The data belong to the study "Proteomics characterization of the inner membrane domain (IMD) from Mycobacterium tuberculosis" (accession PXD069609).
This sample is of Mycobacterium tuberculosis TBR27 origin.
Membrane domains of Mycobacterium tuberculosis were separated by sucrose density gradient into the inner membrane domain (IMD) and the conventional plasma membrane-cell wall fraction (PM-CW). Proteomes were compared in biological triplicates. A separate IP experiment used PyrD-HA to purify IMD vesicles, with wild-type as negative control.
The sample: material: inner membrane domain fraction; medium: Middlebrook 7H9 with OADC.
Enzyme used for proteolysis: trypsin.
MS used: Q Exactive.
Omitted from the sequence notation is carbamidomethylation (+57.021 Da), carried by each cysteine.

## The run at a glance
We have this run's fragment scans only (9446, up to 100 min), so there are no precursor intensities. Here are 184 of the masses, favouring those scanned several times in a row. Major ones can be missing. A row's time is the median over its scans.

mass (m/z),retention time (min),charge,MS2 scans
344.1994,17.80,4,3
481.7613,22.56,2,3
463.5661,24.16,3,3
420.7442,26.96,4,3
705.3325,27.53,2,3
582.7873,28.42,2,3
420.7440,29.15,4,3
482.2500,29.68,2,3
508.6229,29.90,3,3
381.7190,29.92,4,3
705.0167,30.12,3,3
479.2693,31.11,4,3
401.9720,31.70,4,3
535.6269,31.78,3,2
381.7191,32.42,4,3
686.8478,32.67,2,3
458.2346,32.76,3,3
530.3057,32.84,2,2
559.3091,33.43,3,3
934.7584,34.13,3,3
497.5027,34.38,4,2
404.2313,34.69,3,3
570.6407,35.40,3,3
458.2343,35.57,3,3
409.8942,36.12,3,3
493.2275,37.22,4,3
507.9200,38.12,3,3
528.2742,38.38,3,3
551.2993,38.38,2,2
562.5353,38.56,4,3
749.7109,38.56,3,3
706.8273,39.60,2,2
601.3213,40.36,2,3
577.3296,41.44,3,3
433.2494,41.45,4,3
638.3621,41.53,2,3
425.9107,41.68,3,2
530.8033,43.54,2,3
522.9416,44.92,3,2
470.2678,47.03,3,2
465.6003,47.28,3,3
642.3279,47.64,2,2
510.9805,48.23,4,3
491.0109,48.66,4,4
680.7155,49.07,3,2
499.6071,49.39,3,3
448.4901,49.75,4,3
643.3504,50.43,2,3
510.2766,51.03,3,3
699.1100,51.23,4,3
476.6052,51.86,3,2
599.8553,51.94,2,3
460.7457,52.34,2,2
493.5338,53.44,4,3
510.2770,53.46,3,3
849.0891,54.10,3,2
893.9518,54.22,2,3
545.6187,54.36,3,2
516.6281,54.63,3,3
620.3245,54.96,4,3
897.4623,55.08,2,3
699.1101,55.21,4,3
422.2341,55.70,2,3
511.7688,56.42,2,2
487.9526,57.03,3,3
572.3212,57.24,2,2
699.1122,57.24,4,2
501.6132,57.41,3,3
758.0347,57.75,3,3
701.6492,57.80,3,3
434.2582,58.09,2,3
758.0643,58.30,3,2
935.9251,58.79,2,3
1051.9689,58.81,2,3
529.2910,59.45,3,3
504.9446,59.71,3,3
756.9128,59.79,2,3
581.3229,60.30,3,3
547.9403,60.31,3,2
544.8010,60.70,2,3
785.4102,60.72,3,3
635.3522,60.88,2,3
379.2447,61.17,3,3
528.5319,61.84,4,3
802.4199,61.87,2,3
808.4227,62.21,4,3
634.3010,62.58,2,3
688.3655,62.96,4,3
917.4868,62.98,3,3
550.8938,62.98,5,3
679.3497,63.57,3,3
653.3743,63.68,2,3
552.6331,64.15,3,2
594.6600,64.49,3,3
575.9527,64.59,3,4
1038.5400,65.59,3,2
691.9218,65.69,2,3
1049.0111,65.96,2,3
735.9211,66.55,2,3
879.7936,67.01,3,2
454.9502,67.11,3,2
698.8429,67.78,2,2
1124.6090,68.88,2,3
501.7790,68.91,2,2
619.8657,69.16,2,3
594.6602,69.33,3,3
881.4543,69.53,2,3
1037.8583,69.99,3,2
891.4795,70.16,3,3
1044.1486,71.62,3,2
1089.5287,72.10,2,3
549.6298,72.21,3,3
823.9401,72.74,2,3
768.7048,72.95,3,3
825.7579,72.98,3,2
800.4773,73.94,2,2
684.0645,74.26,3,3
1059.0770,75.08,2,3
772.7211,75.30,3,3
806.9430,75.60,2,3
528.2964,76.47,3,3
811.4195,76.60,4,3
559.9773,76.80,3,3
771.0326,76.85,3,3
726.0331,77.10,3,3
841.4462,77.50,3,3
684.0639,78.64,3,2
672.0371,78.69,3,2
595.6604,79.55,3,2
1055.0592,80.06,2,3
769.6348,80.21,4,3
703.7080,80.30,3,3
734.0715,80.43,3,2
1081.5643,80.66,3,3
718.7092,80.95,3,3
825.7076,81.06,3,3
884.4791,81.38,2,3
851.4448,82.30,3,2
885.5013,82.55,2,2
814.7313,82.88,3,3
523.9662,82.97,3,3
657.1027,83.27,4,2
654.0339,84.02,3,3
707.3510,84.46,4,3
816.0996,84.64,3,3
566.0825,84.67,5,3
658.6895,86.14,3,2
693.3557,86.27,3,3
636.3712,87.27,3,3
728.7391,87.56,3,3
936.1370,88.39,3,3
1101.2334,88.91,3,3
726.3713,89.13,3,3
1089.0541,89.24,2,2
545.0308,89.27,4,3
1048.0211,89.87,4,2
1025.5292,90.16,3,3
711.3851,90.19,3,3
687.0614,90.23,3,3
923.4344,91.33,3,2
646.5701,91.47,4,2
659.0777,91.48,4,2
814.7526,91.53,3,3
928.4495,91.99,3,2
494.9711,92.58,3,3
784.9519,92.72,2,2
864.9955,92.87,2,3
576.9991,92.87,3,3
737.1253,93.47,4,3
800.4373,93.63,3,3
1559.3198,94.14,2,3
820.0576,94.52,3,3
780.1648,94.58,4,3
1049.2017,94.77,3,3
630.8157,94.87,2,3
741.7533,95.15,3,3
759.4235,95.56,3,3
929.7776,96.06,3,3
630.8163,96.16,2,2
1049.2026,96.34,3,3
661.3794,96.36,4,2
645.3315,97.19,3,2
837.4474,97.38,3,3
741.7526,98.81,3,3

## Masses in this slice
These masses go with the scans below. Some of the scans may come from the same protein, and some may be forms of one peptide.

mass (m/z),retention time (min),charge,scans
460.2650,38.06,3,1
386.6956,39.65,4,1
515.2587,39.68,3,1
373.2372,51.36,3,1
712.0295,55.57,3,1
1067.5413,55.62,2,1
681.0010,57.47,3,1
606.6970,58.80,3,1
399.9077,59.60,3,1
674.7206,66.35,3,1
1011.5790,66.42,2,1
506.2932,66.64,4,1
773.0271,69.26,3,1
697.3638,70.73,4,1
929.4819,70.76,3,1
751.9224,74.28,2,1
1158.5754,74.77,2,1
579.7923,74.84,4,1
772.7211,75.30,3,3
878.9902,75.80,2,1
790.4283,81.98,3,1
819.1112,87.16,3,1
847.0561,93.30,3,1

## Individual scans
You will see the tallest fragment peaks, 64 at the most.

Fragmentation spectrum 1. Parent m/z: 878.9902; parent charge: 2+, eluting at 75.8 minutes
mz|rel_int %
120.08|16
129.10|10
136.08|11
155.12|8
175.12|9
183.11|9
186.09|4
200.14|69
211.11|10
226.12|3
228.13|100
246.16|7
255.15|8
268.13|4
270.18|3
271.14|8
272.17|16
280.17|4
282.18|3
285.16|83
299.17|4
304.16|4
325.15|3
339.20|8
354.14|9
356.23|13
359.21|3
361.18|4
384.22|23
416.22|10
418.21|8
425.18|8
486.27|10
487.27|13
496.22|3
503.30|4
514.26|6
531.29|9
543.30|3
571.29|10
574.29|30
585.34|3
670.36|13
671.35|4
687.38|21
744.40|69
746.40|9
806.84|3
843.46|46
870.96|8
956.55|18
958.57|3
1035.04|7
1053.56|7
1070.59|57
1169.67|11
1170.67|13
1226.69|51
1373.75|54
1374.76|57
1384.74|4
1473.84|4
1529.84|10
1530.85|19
Annotation: Imm-F (120.08), y1 (175.12), a2 (200.14), b2-NH3 (211.11), b2 (228.13), y2-NH3 (255.15), b3-NH3 (268.13), int(IGV) (270.18), int(GVN) (271.14), y2 (272.17), b3 (285.16), int(GVF) (304.16), a4 (356.23), y3 (359.21), int(GVFG) (361.18), b4 (384.22), y4 (416.22), int(FGVN) (418.21), y5 (487.27), a5 (503.30), b5-NH3 (514.26), b5 (531.29), b6-NH3 (571.29), y6 (574.29), y12++ (585.34), b7-NH3 (670.36), b7-NH3 13C (671.35), b7 (687.38), y8 (744.40), y9 (843.46), y10 (956.55), b11-NH3 (1053.56), b11 (1070.59), y12 (1169.67), y12 13C (1170.67), y13 (1226.69), y14 (1373.75), y14 13C (1374.76), y16 (1529.84), y16 13C (1530.85)
Possible identities: {"NIGVFGVNLVGLSAGSPR": "99%"}
Source protein: Uncharacterized protein Rv2047c (Rv2047c, P9WIH5)

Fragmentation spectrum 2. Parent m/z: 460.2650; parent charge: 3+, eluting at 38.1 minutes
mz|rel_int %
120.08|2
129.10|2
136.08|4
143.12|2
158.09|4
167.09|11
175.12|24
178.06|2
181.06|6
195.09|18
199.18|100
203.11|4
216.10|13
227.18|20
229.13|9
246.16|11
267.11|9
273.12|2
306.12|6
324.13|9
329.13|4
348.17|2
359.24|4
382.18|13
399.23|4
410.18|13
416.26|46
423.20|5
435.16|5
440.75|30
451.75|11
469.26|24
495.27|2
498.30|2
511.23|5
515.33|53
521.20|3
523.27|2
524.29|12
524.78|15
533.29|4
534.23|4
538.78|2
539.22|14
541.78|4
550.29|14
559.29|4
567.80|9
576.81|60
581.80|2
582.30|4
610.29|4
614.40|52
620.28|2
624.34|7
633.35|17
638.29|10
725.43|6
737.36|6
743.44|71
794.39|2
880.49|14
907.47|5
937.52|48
Annotation: y1-NH3 (158.09), int(GH-CO) (167.09), y1 (175.12), int(GH) (195.09), a2 (199.18), int(SQ) (216.10), b2 (227.18), y2-NH3 (229.13), y2 (246.16), int(HE) (267.11), int(SQG) (273.12), int(GHE-H2O) (306.12), int(GHE) (324.13), y3 (359.24), y4-NH3 (399.23), int(SQGH) (410.18), y4 (416.26), int(GHEV) (423.20), y8++ (440.75), y9++ (469.26), y5-NH3 (498.30), y5 (515.33), y10-H2O++ (524.29), y10-NH3++ (524.78), y10++ (533.29), y11-H2O++ (567.80), y11++ (576.81), y6 (614.40), y12-H2O++ (624.34), y12++ (633.35), y7-H2O (725.43), y7 (743.44), y8 (880.49), y9 (937.52)
Possible identities: {"LLSQGHEVVGIAR": "99%"}
Source protein: Uncharacterized protein Rv2047c (Rv2047c, P9WIH5)

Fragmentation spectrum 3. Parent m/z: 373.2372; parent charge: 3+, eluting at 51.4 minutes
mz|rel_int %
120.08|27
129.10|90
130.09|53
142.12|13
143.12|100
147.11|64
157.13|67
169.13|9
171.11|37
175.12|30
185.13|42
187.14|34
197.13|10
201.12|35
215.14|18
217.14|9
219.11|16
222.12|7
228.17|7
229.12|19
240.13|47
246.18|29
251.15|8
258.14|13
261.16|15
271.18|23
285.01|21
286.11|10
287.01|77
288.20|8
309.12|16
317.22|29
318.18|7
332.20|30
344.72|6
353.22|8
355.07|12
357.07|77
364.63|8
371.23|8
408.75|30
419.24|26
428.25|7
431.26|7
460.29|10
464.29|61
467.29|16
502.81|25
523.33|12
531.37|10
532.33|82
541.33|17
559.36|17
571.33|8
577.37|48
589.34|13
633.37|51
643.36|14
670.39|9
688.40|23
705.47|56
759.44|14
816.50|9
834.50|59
Annotation: Imm-F (120.08), y1-H2O (129.10), y1-NH3 (130.09), y1 (147.11), a2 (157.13), b2 (185.13), y2-H2O (228.17), y2 (246.18), y3 (317.22), int(FAV) (318.18), int(IFA) (332.20), y6-NH3++ (344.72), int(EKI-H2O) (353.22), int(EKI) (371.23), y7-H2O++ (408.75), b8-NH3++ (428.25), int(IFAV) (431.26), int(KIFA) (460.29), y4 (464.29), y8++ (467.29), y9++ (502.81), b5-H2O (523.33), b5 (541.33), parent++ (559.36), y5 (577.37), y6 (705.47), y7-H2O (816.50), y7 (834.50)
Possible identities: {"IAVEKIFAVK": "99%"}
Source protein: Large ribosomal subunit protein uL23 (rplW, P9WHB9)

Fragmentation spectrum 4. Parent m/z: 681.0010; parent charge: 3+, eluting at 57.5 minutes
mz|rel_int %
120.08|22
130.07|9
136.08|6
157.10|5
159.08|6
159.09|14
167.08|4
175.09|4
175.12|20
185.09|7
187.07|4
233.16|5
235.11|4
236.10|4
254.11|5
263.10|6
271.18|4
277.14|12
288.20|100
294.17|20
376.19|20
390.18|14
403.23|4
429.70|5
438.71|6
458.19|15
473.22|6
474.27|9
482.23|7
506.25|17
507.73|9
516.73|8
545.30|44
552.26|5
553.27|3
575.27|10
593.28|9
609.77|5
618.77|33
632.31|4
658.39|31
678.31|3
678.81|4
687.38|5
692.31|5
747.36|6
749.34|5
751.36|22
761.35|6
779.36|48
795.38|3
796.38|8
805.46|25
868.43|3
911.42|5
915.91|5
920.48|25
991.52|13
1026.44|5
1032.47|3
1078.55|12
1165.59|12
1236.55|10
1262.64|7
Annotation: Imm-F (120.08), int(PS-CO) (157.10), int(SA) (159.08), Imm-W (159.09), int(PS-H2O) (167.08), y1 (175.12), int(PS) (185.09), int(AD) (187.07), int(DF-CO) (235.11), int(DF) (263.10), y2-NH3 (271.18), b2-NH3 (277.14), y2 (288.20), b2 (294.17), int(DFI) (376.19), b6++ (390.18), y3 (403.23), b7-H2O++ (429.70), b7++ (438.71), int(PSSAD) (458.19), b8-H2O++ (473.22), y4 (474.27), b8++ (482.23), b4 (506.25), b9-H2O++ (516.73), y5 (545.30), b10-H2O++ (552.26), b5-H2O (575.27), b5 (593.28), b11-H2O++ (609.77), b11++ (618.77), y6 (658.39), b12++ (692.31), a6 (751.36), b6-H2O (761.35), b6 (779.36), y7 (805.46), y8 (920.48), y9 (991.52), b9-H2O (1032.47), y10 (1078.55), y11 (1165.59), b11 (1236.55), y12 (1262.64)
Possible identities: {"HRPDSWPSSADFIAADIR": "99%"}
Source protein: Uncharacterized protein Rv2047c (Rv2047c, P9WIH5)

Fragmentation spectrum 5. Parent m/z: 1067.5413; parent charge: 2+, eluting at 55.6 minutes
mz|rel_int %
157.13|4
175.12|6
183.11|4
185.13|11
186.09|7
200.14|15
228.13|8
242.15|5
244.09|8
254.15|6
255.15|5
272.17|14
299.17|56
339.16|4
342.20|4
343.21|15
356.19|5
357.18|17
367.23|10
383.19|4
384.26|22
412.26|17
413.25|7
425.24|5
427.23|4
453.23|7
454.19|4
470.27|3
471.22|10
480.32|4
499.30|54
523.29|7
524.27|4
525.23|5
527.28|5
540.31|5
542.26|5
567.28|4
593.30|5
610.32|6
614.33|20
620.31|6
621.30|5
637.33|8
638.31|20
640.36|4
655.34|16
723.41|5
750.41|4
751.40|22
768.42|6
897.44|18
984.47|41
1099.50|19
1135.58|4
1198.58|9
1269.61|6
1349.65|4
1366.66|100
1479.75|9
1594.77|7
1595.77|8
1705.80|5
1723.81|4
Annotation: a2 (157.13), y1 (175.12), b2 (185.13), int(AN) (186.09), int(NI-CO) (200.14), int(NI) (228.13), int(IQ) (242.15), int(QD) (244.09), y2-NH3 (255.15), y2 (272.17), b3 (299.17), y3 (343.21), int(NIQ) (356.19), int(IQD) (357.18), int(PAVD) (383.19), a4 (384.26), b4 (412.26), int(ANIQ) (427.23), int(NIQD) (471.22), y5 (499.30), b5-NH3 (523.29), b5 (540.31), int(PAVDSP) (567.28), y6 (614.33), b6-H2O (637.33), b6-NH3 (638.31), b6 (655.34), b7-H2O (750.41), b7-NH3 (751.40), b7 (768.42), y9 (897.44), y10 (984.47), y11 (1099.50), y12 (1198.58), y13 (1269.61), y14 (1366.66), y15 (1479.75), y16 (1594.77), y16 13C (1595.77), y17-NH3 (1705.80)
Possible identities: {"LANIQDLPAVDSPADDGVAPR": "99%"}
Source protein: Uncharacterized protein Rv2047c (Rv2047c, P9WIH5)

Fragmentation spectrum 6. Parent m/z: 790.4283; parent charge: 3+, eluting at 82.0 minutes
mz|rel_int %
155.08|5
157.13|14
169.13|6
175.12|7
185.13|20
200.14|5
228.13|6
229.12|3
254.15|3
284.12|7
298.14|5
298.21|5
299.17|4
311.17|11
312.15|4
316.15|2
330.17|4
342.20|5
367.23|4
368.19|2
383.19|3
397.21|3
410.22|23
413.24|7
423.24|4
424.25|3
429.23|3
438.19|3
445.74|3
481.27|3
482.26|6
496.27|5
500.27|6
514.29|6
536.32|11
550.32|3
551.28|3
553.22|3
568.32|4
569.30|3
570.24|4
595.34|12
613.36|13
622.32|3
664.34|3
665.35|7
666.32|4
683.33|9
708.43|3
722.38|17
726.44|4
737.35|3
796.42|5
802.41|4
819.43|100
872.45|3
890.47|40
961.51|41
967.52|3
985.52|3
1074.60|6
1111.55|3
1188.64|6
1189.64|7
Annotation: int(GP) (155.08), a2 (157.13), y1 (175.12), b2 (185.13), int(NL-CO) (200.14), int(NL) (228.13), int(LD) (229.12), int(GPV) (254.15), int(PGE) (284.12), int(DTV-H2O) (298.14), b3 (298.21), int(NLA) (299.17), int(PVN) (311.17), int(LDT-H2O) (312.15), int(DTV) (316.15), int(LDT) (330.17), int(LLD) (342.20), int(GPVN) (368.19), int(PGEL) (397.21), y7++ (410.22), b4 (413.24), y3 (423.24), int(PVNL) (424.25), int(LDTV) (429.23), y8++ (445.74), b5-H2O (496.27), b5 (514.29), y4 (536.32), b6-H2O (595.34), b6 (613.36), b7-H2O (708.43), y6 (722.38), b7 (726.44), y7-NH3 (802.41), y7 (819.43), y8-H2O (872.45), y8 (890.47), y9 (961.51), b10-H2O (967.52), b10 (985.52), y10 (1074.60), y11 (1188.64), y11 13C (1189.64)
Possible identities: {"ALLDTVIDSGPVNLAAPGELTFR": "99%"}
Source protein: Uncharacterized protein Rv2047c (Rv2047c, P9WIH5)

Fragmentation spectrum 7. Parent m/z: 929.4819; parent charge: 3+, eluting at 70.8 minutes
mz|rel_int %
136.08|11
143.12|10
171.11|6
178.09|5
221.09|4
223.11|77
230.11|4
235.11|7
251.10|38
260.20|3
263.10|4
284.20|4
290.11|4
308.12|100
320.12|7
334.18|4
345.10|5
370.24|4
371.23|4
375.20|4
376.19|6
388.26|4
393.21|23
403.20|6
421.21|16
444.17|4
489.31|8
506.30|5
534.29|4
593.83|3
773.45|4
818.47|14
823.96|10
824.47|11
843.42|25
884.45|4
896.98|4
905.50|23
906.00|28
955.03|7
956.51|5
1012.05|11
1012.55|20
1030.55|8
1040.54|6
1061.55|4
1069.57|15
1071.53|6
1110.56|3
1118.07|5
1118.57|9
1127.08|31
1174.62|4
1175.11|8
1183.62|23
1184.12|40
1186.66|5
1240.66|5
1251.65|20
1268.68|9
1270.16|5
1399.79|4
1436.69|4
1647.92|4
Annotation: Imm-Y (136.08), int(GL-CO) (143.12), int(GL) (171.11), int(YG) (221.09), a2 (223.11), int(TQ) (230.11), b2 (251.10), y2 (260.20), int(GLL) (284.20), b3-H2O (290.11), b3 (308.12), int(YGL) (334.18), int(DDN) (345.10), y3-H2O (370.24), y3-NH3 (371.23), y3 (388.26), a4 (393.21), b4-H2O (403.20), b4 (421.21), int(DDNV) (444.17), y4 (489.31), a5 (506.30), b5 (534.29), y10++ (593.83), y13++ (773.45), y7 (818.47), y14++ (823.96), y14++ 13C (824.47), y15-NH3++ (896.98), y15++ (905.50), y15++ 13C (906.00), y16++ (955.03), y17++ (1012.05), y9-H2O (1012.55), y9 (1030.55), y18++ (1069.57), y19-H2O++ (1118.07), y19-NH3++ (1118.57), y19++ (1127.08), y20-H2O++ (1174.62), y20-NH3++ (1175.11), y20++ (1183.62), y20++ 13C (1184.12), y10 (1186.66), y22++ (1268.68)
Possible identities: {"SYGLLDDNVYTFLVRPDSNKTQIK": "99%"}
Source protein: Large ribosomal subunit protein uL23 (rplW, P9WHB9)

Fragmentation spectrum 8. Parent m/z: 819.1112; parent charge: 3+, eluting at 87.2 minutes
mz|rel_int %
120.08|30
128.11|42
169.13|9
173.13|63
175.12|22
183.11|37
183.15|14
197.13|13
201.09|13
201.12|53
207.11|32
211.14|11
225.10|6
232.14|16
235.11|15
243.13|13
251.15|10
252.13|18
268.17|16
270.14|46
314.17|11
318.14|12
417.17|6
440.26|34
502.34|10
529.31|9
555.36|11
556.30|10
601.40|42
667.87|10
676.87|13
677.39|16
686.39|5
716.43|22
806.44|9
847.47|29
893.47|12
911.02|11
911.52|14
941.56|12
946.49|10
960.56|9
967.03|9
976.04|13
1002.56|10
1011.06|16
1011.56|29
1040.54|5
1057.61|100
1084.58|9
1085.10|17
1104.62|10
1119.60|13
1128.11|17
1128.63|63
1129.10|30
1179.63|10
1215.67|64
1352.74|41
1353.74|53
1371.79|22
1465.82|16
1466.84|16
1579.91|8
Annotation: Imm-F (120.08), a2 (173.13), y1 (175.12), b2-H2O (183.11), int(PL-CO) (183.15), int(AE) (201.09), b2 (201.12), int(SF-CO) (207.11), int(PL) (211.14), int(HS) (225.10), int(SF) (235.11), int(EL) (243.13), int(LH) (251.15), b3-H2O (270.14), int(AEL) (314.17), y4 (502.34), y9++ (529.31), y5 (601.40), y12-H2O++ (667.87), y12++ (676.87), y6 (716.43), y7 (847.47), y16++ (911.02), y16++ 13C (911.52), y8 (960.56), y17-NH3++ (967.03), y18++ (1011.06), y18++ 13C (1011.56), y9 (1057.61), y20-NH3++ (1119.60), y20++ (1128.11), y11 (1215.67), y12 (1352.74), y12 13C (1353.74), y13 (1465.82), y13 13C (1466.84)
Possible identities: {"VTSFAELELLHSAPLMDVTLLR": "99%"}
Source protein: Uncharacterized protein Rv2047c (Rv2047c, P9WIH5)

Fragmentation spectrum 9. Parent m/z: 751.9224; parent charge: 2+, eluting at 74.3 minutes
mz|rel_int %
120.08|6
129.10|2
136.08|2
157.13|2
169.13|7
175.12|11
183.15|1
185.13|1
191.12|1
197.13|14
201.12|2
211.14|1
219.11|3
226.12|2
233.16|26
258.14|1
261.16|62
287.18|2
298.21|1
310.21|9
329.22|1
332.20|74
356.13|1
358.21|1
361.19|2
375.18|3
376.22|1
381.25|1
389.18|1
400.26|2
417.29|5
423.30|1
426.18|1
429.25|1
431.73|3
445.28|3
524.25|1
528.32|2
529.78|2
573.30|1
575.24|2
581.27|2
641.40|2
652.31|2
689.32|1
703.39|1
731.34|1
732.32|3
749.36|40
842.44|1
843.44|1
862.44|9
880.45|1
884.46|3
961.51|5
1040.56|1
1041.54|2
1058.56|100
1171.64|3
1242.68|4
Annotation: Imm-F (120.08), Imm-Y (136.08), int(AL-CO) (157.13), int(PV-CO) (169.13), y1 (175.12), int(LP-CO) (183.15), int(AL) (185.13), int(FA-CO) (191.12), int(PV) (197.13), int(LP) (211.14), int(FA) (219.11), int(PAG) (226.12), a2 (233.16), b2 (261.16), int(LPV) (310.21), b3 (332.20), y3 (361.19), y7++ (375.18), int(ALPV) (381.25), int(PAGY) (389.18), a4 (417.29), int(LPVL) (423.30), int(FALP) (429.25), y8++ (431.73), b4 (445.28), y4 (524.25), y10++ (529.78), int(PAGYAD) (575.24), y5 (581.27), b6 (641.40), y6 (652.31), y7-H2O (731.34), y7-NH3 (732.32), y7 (749.36), y8 (862.44), y9 (961.51), y10-H2O (1040.56), y10-NH3 (1041.54), y10 (1058.56), y11 (1171.64), y12 (1242.68)
Possible identities: {"LFALPVLPAGYADR": "99%"}
Source protein: Uncharacterized protein Rv2047c (Rv2047c, P9WIH5)

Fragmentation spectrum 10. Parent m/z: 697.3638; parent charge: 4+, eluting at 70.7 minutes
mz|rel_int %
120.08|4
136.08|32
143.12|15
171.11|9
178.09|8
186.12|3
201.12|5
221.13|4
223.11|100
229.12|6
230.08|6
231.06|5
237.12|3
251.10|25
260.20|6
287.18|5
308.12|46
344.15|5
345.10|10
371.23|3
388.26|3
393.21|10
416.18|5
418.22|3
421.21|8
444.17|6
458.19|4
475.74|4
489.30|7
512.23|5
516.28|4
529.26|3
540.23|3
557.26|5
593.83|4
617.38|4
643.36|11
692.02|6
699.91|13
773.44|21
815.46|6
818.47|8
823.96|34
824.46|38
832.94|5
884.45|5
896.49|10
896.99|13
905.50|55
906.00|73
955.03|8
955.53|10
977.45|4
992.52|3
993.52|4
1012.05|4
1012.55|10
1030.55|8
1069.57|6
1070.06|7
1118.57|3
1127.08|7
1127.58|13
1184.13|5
The same neutral mass as scan 7, in a different charge state and at about the same time. Recurring here: that scan's y9, y10++, y13++, y14++, y15++, y16++, y17++ and y19++.
Annotation: Imm-F (120.08), Imm-Y (136.08), int(GL-CO) (143.12), int(GL) (171.11), int(LD-CO) (201.12), a2 (223.11), int(LD) (229.12), int(DN) (230.08), int(DD) (231.06), b2 (251.10), y2 (260.20), b3 (308.12), int(LDD) (344.15), int(DDN) (345.10), y3-NH3 (371.23), y3 (388.26), a4 (393.21), b4 (421.21), int(DDNV) (444.17), int(LDDN) (458.19), y4 (489.30), b5-H2O (516.28), y10++ (593.83), y11++ (643.36), y12++ (699.91), y13++ (773.44), y7 (818.47), y14++ (823.96), y14++ 13C (824.46), y15-H2O++ (896.49), y15-NH3++ (896.99), y15++ (905.50), y15++ 13C (906.00), y16++ (955.03), y16++ 13C (955.53), b9 (977.45), y17++ (1012.05), y9-H2O (1012.55), y9 (1030.55), y19-NH3++ (1118.57), y19++ (1127.08), y19++ 13C (1127.58)
Possible identities: {"SYGLLDDNVYTFLVRPDSNKTQIK": "99%"}
Source protein: Large ribosomal subunit protein uL23 (rplW, P9WHB9)

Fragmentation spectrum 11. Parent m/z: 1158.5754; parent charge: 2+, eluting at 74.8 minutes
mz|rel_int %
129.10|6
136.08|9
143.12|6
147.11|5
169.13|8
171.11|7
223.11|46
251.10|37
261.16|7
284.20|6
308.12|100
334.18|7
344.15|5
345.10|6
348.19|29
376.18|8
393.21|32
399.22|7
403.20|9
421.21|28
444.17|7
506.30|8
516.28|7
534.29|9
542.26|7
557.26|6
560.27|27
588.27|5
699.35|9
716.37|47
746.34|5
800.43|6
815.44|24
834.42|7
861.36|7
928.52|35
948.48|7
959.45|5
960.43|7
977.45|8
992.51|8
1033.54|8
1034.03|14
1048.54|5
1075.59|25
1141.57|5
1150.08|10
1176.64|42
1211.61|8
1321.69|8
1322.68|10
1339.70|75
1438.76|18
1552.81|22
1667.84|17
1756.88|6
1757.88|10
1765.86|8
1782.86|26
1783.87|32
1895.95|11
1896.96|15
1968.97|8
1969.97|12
Compared with scan 7, this peptide measures about 470.29 Da lighter. Shared peaks include that scan's b2, b3, b4 and b5. Moved by the same mass, divided by the ion's charge: scan 7's y7 to 348.19 (y3 here), y9 to 560.27 (y5 here), y10 to 716.37 (y6 here), y18++ to 834.42 (y14++ here), y20++ to 948.48 (y16++ here).
Annotation: y1-H2O (129.10), Imm-Y (136.08), int(GL-CO) (143.12), y1 (147.11), int(GL) (171.11), a2 (223.11), b2 (251.10), y2 (261.16), int(GLL) (284.20), b3 (308.12), int(YGL) (334.18), int(LDD) (344.15), int(DDN) (345.10), y3 (348.19), a4 (393.21), int(GLLD) (399.22), b4-H2O (403.20), b4 (421.21), int(DDNV) (444.17), a5 (506.30), b5-H2O (516.28), b5 (534.29), y5-H2O (542.26), y5 (560.27), y6 (716.37), b7-H2O (746.34), y7 (815.44), y14++ (834.42), b8-NH3 (861.36), y8 (928.52), y16++ (948.48), b9-H2O (959.45), b9-NH3 (960.43), b9 (977.45), y18++ (1033.54), y18++ 13C (1034.03), y9 (1075.59), y10 (1176.64), y11-H2O (1321.69), y11-NH3 (1322.68), y11 (1339.70), y12 (1438.76), y13 (1552.81), y14 (1667.84), b15 (1756.88), b15 13C (1757.88), y15 (1782.86), y15 13C (1783.87), y16 (1895.95), y16 13C (1896.96), b17 (1968.97), b17 13C (1969.97)
Possible identities: {"SYGLLDDNVYTFLVRPDSNK": "99%"}
Source protein: Large ribosomal subunit protein uL23 (rplW, P9WHB9)

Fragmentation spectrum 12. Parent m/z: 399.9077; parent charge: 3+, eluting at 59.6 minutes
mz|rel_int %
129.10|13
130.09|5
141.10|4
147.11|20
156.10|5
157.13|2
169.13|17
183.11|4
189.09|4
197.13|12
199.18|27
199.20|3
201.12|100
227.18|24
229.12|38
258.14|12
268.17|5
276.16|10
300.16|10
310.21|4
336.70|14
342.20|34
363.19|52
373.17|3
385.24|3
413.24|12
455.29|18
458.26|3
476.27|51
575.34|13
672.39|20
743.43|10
Annotation: y1-H2O (129.10), y1-NH3 (130.09), y1 (147.11), int(PV-CO) (169.13), int(PV) (197.13), int(II-CO) (199.18), a2 (201.12), int(II) (227.18), b2 (229.12), y2-H2O (258.14), int(APV) (268.17), y2 (276.16), int(PVI) (310.21), y6++ (336.70), b3 (342.20), y3 (363.19), b4 (455.29), y4-H2O (458.26), y4 (476.27), y5 (575.34), y6 (672.39), y7 (743.43)
Possible identities: {"DIILAPVISEK": "99%"}
Source protein: Large ribosomal subunit protein uL23 (rplW, P9WHB9)

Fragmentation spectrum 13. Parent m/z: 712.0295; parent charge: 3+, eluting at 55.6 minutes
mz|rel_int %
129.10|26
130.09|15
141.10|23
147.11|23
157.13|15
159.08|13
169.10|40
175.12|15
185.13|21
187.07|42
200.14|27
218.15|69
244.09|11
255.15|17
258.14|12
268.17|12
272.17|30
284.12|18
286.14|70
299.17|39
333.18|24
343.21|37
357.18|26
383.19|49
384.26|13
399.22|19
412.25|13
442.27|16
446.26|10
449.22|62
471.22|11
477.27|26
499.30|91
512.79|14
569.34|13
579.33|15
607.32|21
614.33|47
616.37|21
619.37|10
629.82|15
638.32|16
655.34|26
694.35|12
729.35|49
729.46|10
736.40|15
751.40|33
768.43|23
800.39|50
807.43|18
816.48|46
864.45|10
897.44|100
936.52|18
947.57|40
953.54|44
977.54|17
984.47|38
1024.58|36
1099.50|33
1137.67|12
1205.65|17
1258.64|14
Same neutral mass as scan 5, at another charge and at about the same time. Recurring here: scan 5's y1, y2, y3, y5, y6, y9, y10 and y11.
Annotation: int(PA-CO) (141.10), a2 (157.13), int(PA) (169.10), y1 (175.12), b2 (185.13), int(QD) (244.09), y2-NH3 (255.15), int(PAV) (268.17), y2 (272.17), int(PAD) (284.12), b3 (299.17), y3 (343.21), int(IQD) (357.18), int(PAVD) (383.19), a4 (384.26), b4 (412.25), y9++ (449.22), int(NIQD) (471.22), y5 (499.30), y6 (614.33), b6-NH3 (638.32), b6 (655.34), y7 (729.35), b7-NH3 (751.40), b7 (768.43), y8 (800.39), y9 (897.44), b9 (936.52), y10 (984.47), y11 (1099.50)
Possible identities: {"LANIQDLPAVDSPADDGVAPR": "99%"}
Source protein: Uncharacterized protein Rv2047c (Rv2047c, P9WIH5)
Apparently also in the isolation window: GEVLAHSLGLLDAK, charge 2, m/z 711.90; its peaks: y1 (147.11), b2 (187.07), y2 (218.15), b3 (286.14), y3 (333.18), b4 (399.22), y4 (446.26), b6 (607.32), y6 (616.37), b7 (694.35), y7 (729.46), b8 (807.43), y8 (816.48), b9 (864.45), y9 (953.54), b10 (977.54), y10 (1024.58), y11 (1137.67), b12 (1205.65)

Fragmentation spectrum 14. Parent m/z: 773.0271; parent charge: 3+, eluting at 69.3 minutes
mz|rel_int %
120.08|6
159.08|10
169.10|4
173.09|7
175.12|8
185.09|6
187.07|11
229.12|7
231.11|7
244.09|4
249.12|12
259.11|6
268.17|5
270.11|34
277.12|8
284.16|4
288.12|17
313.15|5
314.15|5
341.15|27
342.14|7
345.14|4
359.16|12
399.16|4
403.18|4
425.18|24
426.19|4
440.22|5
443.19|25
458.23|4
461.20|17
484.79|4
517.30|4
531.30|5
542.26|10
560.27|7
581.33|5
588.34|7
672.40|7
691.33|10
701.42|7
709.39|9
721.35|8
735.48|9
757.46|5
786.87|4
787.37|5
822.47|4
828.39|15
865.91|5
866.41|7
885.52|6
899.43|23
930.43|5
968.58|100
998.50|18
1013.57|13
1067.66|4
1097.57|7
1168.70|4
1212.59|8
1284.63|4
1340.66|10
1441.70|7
Annotation: a2 (159.08), y1 (175.12), b2 (187.07), int(GAD) (244.09), b3-H2O (270.11), b3 (288.12), b4-H2O (341.15), b4-H2O 13C (342.14), int(TGAD) (345.14), b4 (359.16), b5-H2O (440.22), b5 (458.23), y4 (531.30), y5 (691.33), y13++ (721.35), y14++ (786.87), y14++ 13C (787.37), y6 (828.39), y16++ (865.91), y16++ 13C (866.41), y7 (899.43), y17++ (930.43), y8 (998.50), y9 (1097.57), y10 (1212.59), y12 (1340.66), y13 (1441.70)
Possible identities: {"DATAVESAMTGADVVAHCAWVR": "99%"}
Source protein: Uncharacterized protein Rv2047c (Rv2047c, P9WIH5)

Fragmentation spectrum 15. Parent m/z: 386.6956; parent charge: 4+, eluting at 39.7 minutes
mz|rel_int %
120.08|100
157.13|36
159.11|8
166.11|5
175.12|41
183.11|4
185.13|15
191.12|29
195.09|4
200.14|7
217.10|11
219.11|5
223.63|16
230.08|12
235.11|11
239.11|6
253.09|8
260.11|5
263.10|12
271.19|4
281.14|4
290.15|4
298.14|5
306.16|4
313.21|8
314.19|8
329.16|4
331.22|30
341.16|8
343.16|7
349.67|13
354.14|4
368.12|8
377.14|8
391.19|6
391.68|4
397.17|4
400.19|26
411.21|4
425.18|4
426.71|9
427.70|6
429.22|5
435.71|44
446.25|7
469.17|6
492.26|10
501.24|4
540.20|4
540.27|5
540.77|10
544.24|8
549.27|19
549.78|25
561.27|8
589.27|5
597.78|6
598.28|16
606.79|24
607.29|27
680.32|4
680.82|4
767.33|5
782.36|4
Annotation: Imm-F (120.08), a2 (157.13), y2++ (166.11), y1 (175.12), b2 (185.13), int(AF-CO) (191.12), int(AF) (219.11), y3++ (223.63), int(DN) (230.08), int(FD-CO) (235.11), int(TH) (239.11), int(HD) (253.09), int(FD) (263.10), y4++ (281.14), y2-H2O (313.21), b3-H2O (314.19), y2 (331.22), y5-NH3++ (341.16), int(DNL) (343.16), y5++ (349.67), int(THD) (354.14), int(HDD) (368.12), int(FDN) (377.14), y6-H2O++ (391.19), y6-NH3++ (391.68), y6++ (400.19), int(ATHD) (425.18), y7-H2O++ (426.71), y7++ (435.71), y3 (446.25), int(THDD) (469.17), b9++ (492.26), y9-H2O++ (540.27), b5-NH3 (544.24), y9++ (549.27), y9++ 13C (549.78), b5 (561.27), y10-H2O++ (597.78), y10++ (606.79), y10++ 13C (607.29), y11++ (680.32), y11++ 13C (680.82), y6-NH3 (782.36)
Possible identities: {"LAFDNLATHDDRR": "99%"}
Source protein: Uncharacterized protein Rv2047c (Rv2047c, P9WIH5)

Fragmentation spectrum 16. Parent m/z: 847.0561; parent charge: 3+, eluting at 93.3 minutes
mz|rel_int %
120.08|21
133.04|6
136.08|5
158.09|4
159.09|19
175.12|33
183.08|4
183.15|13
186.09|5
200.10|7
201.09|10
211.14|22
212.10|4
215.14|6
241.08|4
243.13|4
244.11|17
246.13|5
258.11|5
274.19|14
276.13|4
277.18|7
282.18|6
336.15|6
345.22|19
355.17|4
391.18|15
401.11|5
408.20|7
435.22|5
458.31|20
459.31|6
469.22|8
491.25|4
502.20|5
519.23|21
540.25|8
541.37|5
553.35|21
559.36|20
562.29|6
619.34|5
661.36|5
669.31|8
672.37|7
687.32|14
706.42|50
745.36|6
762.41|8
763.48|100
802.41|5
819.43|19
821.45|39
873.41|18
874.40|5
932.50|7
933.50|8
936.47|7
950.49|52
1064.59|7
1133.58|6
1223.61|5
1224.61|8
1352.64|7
Annotation: Imm-F (120.08), Imm-C(cam) (133.04), y1-NH3 (158.09), Imm-W (159.09), y1 (175.12), int(AE-H2O) (183.08), int(NA) (186.09), int(AE) (201.09), int(TL) (215.14), int(LE) (243.13), b2 (244.11), y2 (274.19), int(FQ) (276.13), y3 (345.22), int(PAW) (355.17), b3 (391.18), y4 (458.31), y4 13C (459.31), int(PAWN) (469.22), b4-NH3 (502.20), b4 (519.23), int(PAWNA) (540.25), y5 (559.36), int(PAWNAE) (669.31), b6 (687.32), y6 (706.42), y7 (821.45), b7 (873.41), b7 13C (874.40), y8 (950.49), y10 (1223.61), y10 13C (1224.61), y11 (1352.64)
Possible identities: {"WGFQPAWNAEECLEDFTLAVR": "90%"}
Source protein: Uncharacterized protein Rv2047c (Rv2047c, P9WIH5)

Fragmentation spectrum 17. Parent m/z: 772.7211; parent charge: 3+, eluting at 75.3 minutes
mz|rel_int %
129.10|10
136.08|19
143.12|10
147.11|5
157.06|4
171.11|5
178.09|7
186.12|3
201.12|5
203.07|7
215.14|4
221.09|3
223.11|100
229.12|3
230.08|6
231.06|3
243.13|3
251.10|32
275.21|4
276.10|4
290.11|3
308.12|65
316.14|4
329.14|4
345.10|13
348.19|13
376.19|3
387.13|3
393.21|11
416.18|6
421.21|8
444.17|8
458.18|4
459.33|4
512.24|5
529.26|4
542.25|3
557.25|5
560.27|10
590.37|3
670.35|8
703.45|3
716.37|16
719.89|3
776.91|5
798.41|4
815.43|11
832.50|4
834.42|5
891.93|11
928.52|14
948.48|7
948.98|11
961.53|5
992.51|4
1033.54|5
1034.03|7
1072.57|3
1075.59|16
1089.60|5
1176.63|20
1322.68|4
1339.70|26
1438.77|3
The same neutral mass as scan 11, at another charge. Shared peaks include scan 11's y7, y8, y9, y10, y11, y12, y14++ and y16++.
Annotation: y1-H2O (129.10), Imm-Y (136.08), int(GL-CO) (143.12), y1 (147.11), int(GL) (171.11), int(LD-CO) (201.12), int(DS) (203.07), int(YG) (221.09), a2 (223.11), int(LD) (229.12), int(DN) (230.08), int(DD) (231.06), b2 (251.10), b3-H2O (290.11), b3 (308.12), int(DNV) (329.14), int(DDN) (345.10), y3 (348.19), a4 (393.21), b4 (421.21), int(DDNV) (444.17), int(LDDN) (458.18), y5-H2O (542.25), y5 (560.27), y11++ (670.35), y6 (716.37), y12++ (719.89), y13++ (776.91), y7-NH3 (798.41), y7 (815.43), y14++ (834.42), y15++ (891.93), y8 (928.52), y16++ (948.48), y16++ 13C (948.98), y9 (1075.59), y10 (1176.63), y11-NH3 (1322.68), y11 (1339.70), y12 (1438.77)
Possible identities: {"SYGLLDDNVYTFLVRPDSNK": "99%"}
Source protein: Large ribosomal subunit protein uL23 (rplW, P9WHB9)

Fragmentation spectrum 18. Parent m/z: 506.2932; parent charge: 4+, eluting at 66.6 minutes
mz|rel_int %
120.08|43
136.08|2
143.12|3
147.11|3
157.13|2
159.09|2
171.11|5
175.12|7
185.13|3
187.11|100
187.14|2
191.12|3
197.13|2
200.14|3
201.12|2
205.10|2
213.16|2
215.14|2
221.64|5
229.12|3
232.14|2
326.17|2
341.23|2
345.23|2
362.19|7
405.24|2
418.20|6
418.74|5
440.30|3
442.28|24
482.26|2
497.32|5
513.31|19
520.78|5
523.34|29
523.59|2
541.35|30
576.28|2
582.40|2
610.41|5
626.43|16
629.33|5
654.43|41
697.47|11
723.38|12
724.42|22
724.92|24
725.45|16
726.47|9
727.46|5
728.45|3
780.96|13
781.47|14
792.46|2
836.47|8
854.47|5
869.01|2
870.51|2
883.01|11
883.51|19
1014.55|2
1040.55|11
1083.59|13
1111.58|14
Annotation: Imm-F (120.08), int(AI-CO) (157.13), int(AI) (185.13), y2 (187.11), int(TL-CO) (187.14), int(TL-H2O) (197.13), int(VT) (201.12), int(FG) (205.10), int(IV) (213.16), int(TL) (215.14), int(ID) (229.12), int(PID) (326.17), b3 (341.23), b4 (440.30), b5-H2O (523.34), b5 (541.35), a6 (626.43), b6 (654.43), b14++ (724.42), b14++ 13C (724.92), b15++ (780.96), b15++ 13C (781.47), b17++ (883.01), b17++ 13C (883.51)
Possible identities: {"RAIVTLAPGSRPIDLFGAPA": "99%"}
Source protein: Large ribosomal subunit protein uL23 (rplW, P9WHB9)

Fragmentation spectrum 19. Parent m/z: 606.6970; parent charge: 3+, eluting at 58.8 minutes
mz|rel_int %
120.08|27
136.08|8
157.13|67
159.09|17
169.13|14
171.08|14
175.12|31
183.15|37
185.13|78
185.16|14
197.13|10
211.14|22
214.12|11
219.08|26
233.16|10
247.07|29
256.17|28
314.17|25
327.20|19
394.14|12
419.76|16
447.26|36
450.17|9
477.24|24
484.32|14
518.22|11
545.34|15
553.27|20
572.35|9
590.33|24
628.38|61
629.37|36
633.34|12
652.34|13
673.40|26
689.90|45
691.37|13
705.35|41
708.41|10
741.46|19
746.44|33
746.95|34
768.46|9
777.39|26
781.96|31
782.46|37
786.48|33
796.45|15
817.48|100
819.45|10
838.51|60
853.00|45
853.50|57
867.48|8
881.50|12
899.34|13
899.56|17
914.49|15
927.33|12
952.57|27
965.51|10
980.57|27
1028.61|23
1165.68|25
Annotation: a2 (157.13), int(VP-CO) (169.13), y1 (175.12), int(PI-CO) (183.15), b2 (185.13), int(VP) (197.13), int(PI) (211.14), int(AAA) (214.12), b3 (256.17), b4 (327.20), y8++ (419.76), y4 (484.32), y6 (628.38), y6 13C (629.37), y13++ (689.90), y7 (741.46), y14++ (746.44), y14++ 13C (746.95), y15++ (781.96), y15++ 13C (782.46), y16++ (817.48), y8 (838.51), y17++ (853.00), a9 (853.50), b9 (881.50), a10 (952.57), b10 (980.57), y11 (1165.68)
Possible identities: {"IAAALGRPMVPIGSPVLR": "99%"}
Source protein: Uncharacterized protein Rv2047c (Rv2047c, P9WIH5)
Apparently also in the isolation window: AIEILQTGVIR, charge 2, m/z 606.87; its peaks: b3 (314.17), y5 (545.34), y6 (673.40), y7 (786.48), y8 (899.56), y9 (1028.61)

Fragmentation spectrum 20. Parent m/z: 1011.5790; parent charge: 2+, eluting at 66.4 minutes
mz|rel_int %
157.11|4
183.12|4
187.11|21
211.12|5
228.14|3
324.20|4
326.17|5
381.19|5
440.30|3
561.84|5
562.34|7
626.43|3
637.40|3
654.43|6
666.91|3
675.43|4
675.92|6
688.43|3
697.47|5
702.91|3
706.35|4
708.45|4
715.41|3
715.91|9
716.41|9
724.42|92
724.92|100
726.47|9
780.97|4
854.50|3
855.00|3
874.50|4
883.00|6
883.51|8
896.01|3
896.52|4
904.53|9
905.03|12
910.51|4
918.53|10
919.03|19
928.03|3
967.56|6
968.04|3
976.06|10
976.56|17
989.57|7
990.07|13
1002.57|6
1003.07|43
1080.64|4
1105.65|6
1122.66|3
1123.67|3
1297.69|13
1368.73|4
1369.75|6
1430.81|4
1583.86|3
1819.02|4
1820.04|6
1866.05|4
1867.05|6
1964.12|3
The same neutral mass as scan 18, at another charge and at about the same time. Recurring here: that scan's b4, b6, b14++, b15++, b17++ and y2.
Annotation: y2 (187.11), b2-NH3 (211.12), b2 (228.14), b3-NH3 (324.20), int(PID) (326.17), b4 (440.30), b11++ (561.84), a6 (626.43), b6-NH3 (637.40), b6 (654.43), b13++ (666.91), b7-NH3 (708.45), b14-H2O++ (715.41), b14-NH3++ (715.91), b14-NH3++ 13C (716.41), b14++ (724.42), b14++ 13C (724.92), b15++ (780.97), b16++ (854.50), b16++ 13C (855.00), b17-NH3++ (874.50), b17++ (883.00), b17++ 13C (883.51), b18++ (918.53), b18++ 13C (919.03), parent-H2O++ (1002.57), parent-NH3++ (1003.07), b11-NH3 (1105.65), b11 (1122.66), b11 13C (1123.67), y13 (1297.69), y14 (1368.73), y14 13C (1369.75), b14-NH3 (1430.81), b18-NH3 (1819.02), b18-NH3 13C (1820.04), y19 (1866.05), y19 13C (1867.05)
Possible identities: {"RAIVTLAPGSRPIDLFGAPA": "99%"}
Source protein: Large ribosomal subunit protein uL23 (rplW, P9WHB9)

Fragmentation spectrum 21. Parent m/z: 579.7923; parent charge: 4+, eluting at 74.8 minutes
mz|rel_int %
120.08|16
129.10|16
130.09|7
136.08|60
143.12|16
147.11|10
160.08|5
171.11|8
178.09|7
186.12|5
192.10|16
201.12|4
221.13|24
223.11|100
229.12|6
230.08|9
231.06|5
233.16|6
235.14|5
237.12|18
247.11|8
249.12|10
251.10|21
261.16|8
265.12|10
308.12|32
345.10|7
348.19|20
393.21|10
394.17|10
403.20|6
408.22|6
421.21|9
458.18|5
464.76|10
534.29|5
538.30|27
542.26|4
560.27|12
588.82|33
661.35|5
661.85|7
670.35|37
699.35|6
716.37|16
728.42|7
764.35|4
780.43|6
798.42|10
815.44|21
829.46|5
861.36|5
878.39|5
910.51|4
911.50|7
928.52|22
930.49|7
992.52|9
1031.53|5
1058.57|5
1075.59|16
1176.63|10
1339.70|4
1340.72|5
Same neutral mass as scan 17, at another charge and at about the same time. The peaks in common include that scan's y5, y6, y7, y8, y9, y10, y11 and y11++.
Annotation: Imm-F (120.08), y1-H2O (129.10), y1-NH3 (130.09), Imm-Y (136.08), int(GL-CO) (143.12), y1 (147.11), int(GL) (171.11), int(LD-CO) (201.12), int(TF-CO) (221.13), a2 (223.11), int(LD) (229.12), int(DN) (230.08), int(DD) (231.06), int(YT-CO) (237.12), int(YT-H2O) (247.11), int(TF) (249.12), b2 (251.10), y2 (261.16), int(YT) (265.12), b3 (308.12), int(DDN) (345.10), y3 (348.19), a4 (393.21), b4-H2O (403.20), y7++ (408.22), b4 (421.21), int(LDDN) (458.18), y8++ (464.76), b5 (534.29), y9++ (538.30), y5-H2O (542.26), y5 (560.27), y10++ (588.82), y11-H2O++ (661.35), y11-H2O++ 13C (661.85), y11++ (670.35), y6-NH3 (699.35), y6 (716.37), b7 (764.35), y7-NH3 (798.42), y7 (815.44), b8-NH3 (861.36), b8 (878.39), y8-H2O (910.51), y8-NH3 (911.50), y8 (928.52), y9-NH3 (1058.57), y9 (1075.59), y10 (1176.63), y11 (1339.70), y11 13C (1340.72)
Possible identities: {"SYGLLDDNVYTFLVRPDSNK": "99%"}
Source protein: Large ribosomal subunit protein uL23 (rplW, P9WHB9)

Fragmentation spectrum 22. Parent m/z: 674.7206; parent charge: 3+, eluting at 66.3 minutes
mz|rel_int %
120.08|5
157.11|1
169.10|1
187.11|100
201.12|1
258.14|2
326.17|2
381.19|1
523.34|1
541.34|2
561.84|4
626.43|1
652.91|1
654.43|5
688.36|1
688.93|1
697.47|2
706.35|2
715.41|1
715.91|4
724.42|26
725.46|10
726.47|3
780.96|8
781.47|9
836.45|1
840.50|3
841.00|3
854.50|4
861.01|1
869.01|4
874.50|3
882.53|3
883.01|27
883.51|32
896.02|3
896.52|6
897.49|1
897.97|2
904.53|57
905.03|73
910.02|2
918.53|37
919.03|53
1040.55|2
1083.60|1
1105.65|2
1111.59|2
Same neutral mass as scan 20, at another charge and at about the same time. Shared peaks include scan 20's b6, b11++, b14++, b15++, b16++, b17++, b18++ and y2.
Annotation: Imm-F (120.08), y2-H2O (169.10), y2 (187.11), int(VT) (201.12), y3 (258.14), int(PID) (326.17), b5-H2O (523.34), b5 (541.34), b11++ (561.84), a6 (626.43), b6 (654.43), b14-H2O++ (715.41), b14-NH3++ (715.91), b14++ (724.42), b15++ (780.96), b15++ 13C (781.47), b16++ (854.50), b17++ (883.01), b17++ 13C (883.51), b18-NH3++ (910.02), b18++ (918.53), b18++ 13C (919.03), b11-NH3 (1105.65)
Possible identities: {"RAIVTLAPGSRPIDLFGAPA": "99%"}
Source protein: Large ribosomal subunit protein uL23 (rplW, P9WHB9)

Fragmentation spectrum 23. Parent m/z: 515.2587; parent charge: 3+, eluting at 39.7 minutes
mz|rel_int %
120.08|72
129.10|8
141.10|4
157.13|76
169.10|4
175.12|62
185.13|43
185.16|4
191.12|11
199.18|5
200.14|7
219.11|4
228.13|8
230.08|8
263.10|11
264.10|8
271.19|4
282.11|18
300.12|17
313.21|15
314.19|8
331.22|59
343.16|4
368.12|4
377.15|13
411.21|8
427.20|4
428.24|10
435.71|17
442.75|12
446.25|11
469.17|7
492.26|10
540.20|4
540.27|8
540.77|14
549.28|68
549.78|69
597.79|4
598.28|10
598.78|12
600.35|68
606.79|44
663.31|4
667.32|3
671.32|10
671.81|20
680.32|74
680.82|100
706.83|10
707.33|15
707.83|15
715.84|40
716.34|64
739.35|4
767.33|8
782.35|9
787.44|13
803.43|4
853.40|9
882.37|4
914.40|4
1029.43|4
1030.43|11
Same neutral mass as scan 15, at another charge and at about the same time. Recurring here: scan 15's b9++, y1, y2, y3, y7++, y9++, y10++ and y11++.
Annotation: Imm-F (120.08), a2 (157.13), y1 (175.12), b2 (185.13), int(AF-CO) (191.12), int(NL-CO) (200.14), int(AF) (219.11), int(NL) (228.13), int(DN) (230.08), int(FD) (263.10), y2-H2O (313.21), y2 (331.22), int(DNL) (343.16), int(HDD) (368.12), int(FDN) (377.15), y7-NH3++ (427.20), y3-H2O (428.24), y7++ (435.71), y3 (446.25), int(THDD) (469.17), b9++ (492.26), y9-H2O++ (540.27), y9++ (549.28), y9++ 13C (549.78), y10-H2O++ (597.79), y10++ (606.79), y11-H2O++ (671.32), y11-NH3++ (671.81), y11++ (680.32), y11++ 13C (680.82), y12-H2O++ (706.83), y12-NH3++ (707.33), y12-NH3++ 13C (707.83), y12++ (715.84), y12++ 13C (716.34), y6-NH3 (782.35)
Possible identities: {"LAFDNLATHDDRR": "99%"}
Source protein: Uncharacterized protein Rv2047c (Rv2047c, P9WIH5)

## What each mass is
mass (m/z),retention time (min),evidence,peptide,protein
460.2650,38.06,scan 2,LLSQGHEVVGIAR,Rv2047c
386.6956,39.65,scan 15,LAFDNLATHDDRR,Rv2047c
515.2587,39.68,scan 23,LAFDNLATHDDRR,Rv2047c
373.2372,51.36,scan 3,IAVEKIFAVK,rplW
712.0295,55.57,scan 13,LANIQDLPAVDSPADDGVAPR,Rv2047c
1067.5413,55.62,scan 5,LANIQDLPAVDSPADDGVAPR,Rv2047c
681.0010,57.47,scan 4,HRPDSWPSSADFIAADIR,Rv2047c
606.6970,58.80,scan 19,IAAALGRPMVPIGSPVLR,Rv2047c
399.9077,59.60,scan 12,DIILAPVISEK,rplW
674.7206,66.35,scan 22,RAIVTLAPGSRPIDLFGAPA,rplW
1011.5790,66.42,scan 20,RAIVTLAPGSRPIDLFGAPA,rplW
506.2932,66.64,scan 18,RAIVTLAPGSRPIDLFGAPA,rplW
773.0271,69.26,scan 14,DATAVESAMTGADVVAHCAWVR,Rv2047c
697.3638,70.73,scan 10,SYGLLDDNVYTFLVRPDSNKTQIK,rplW
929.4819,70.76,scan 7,SYGLLDDNVYTFLVRPDSNKTQIK,rplW
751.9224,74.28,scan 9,LFALPVLPAGYADR,Rv2047c
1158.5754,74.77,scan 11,SYGLLDDNVYTFLVRPDSNK,rplW
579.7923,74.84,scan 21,SYGLLDDNVYTFLVRPDSNK,rplW
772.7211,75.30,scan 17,SYGLLDDNVYTFLVRPDSNK,rplW
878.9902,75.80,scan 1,NIGVFGVNLVGLSAGSPR,Rv2047c
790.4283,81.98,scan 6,ALLDTVIDSGPVNLAAPGELTFR,Rv2047c
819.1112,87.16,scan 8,VTSFAELELLHSAPLMDVTLLR,Rv2047c
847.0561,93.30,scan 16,WGFQPAWNAEECLEDFTLAVR,Rv2047c

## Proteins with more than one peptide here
- Scans 1, 2, 4, 5, 6, 8, 9, 13, 14, 15, 16, 19 and 23: 11 peptides of Uncharacterized protein Rv2047c (Rv2047c, P9WIH5). These scans cover residues 20-72, 140-153, 170-192, 194-211, 213-234, 237-257, 273-293, 433-450 and 465-477 of its 854 residues.
- Scans 3, 7, 10, 11, 12, 17, 18, 20, 21 and 22: 5 peptides of Large ribosomal subunit protein uL23 (rplW, P9WHB9). These scans cover residues 9-53 and 81-100 of its 100 residues.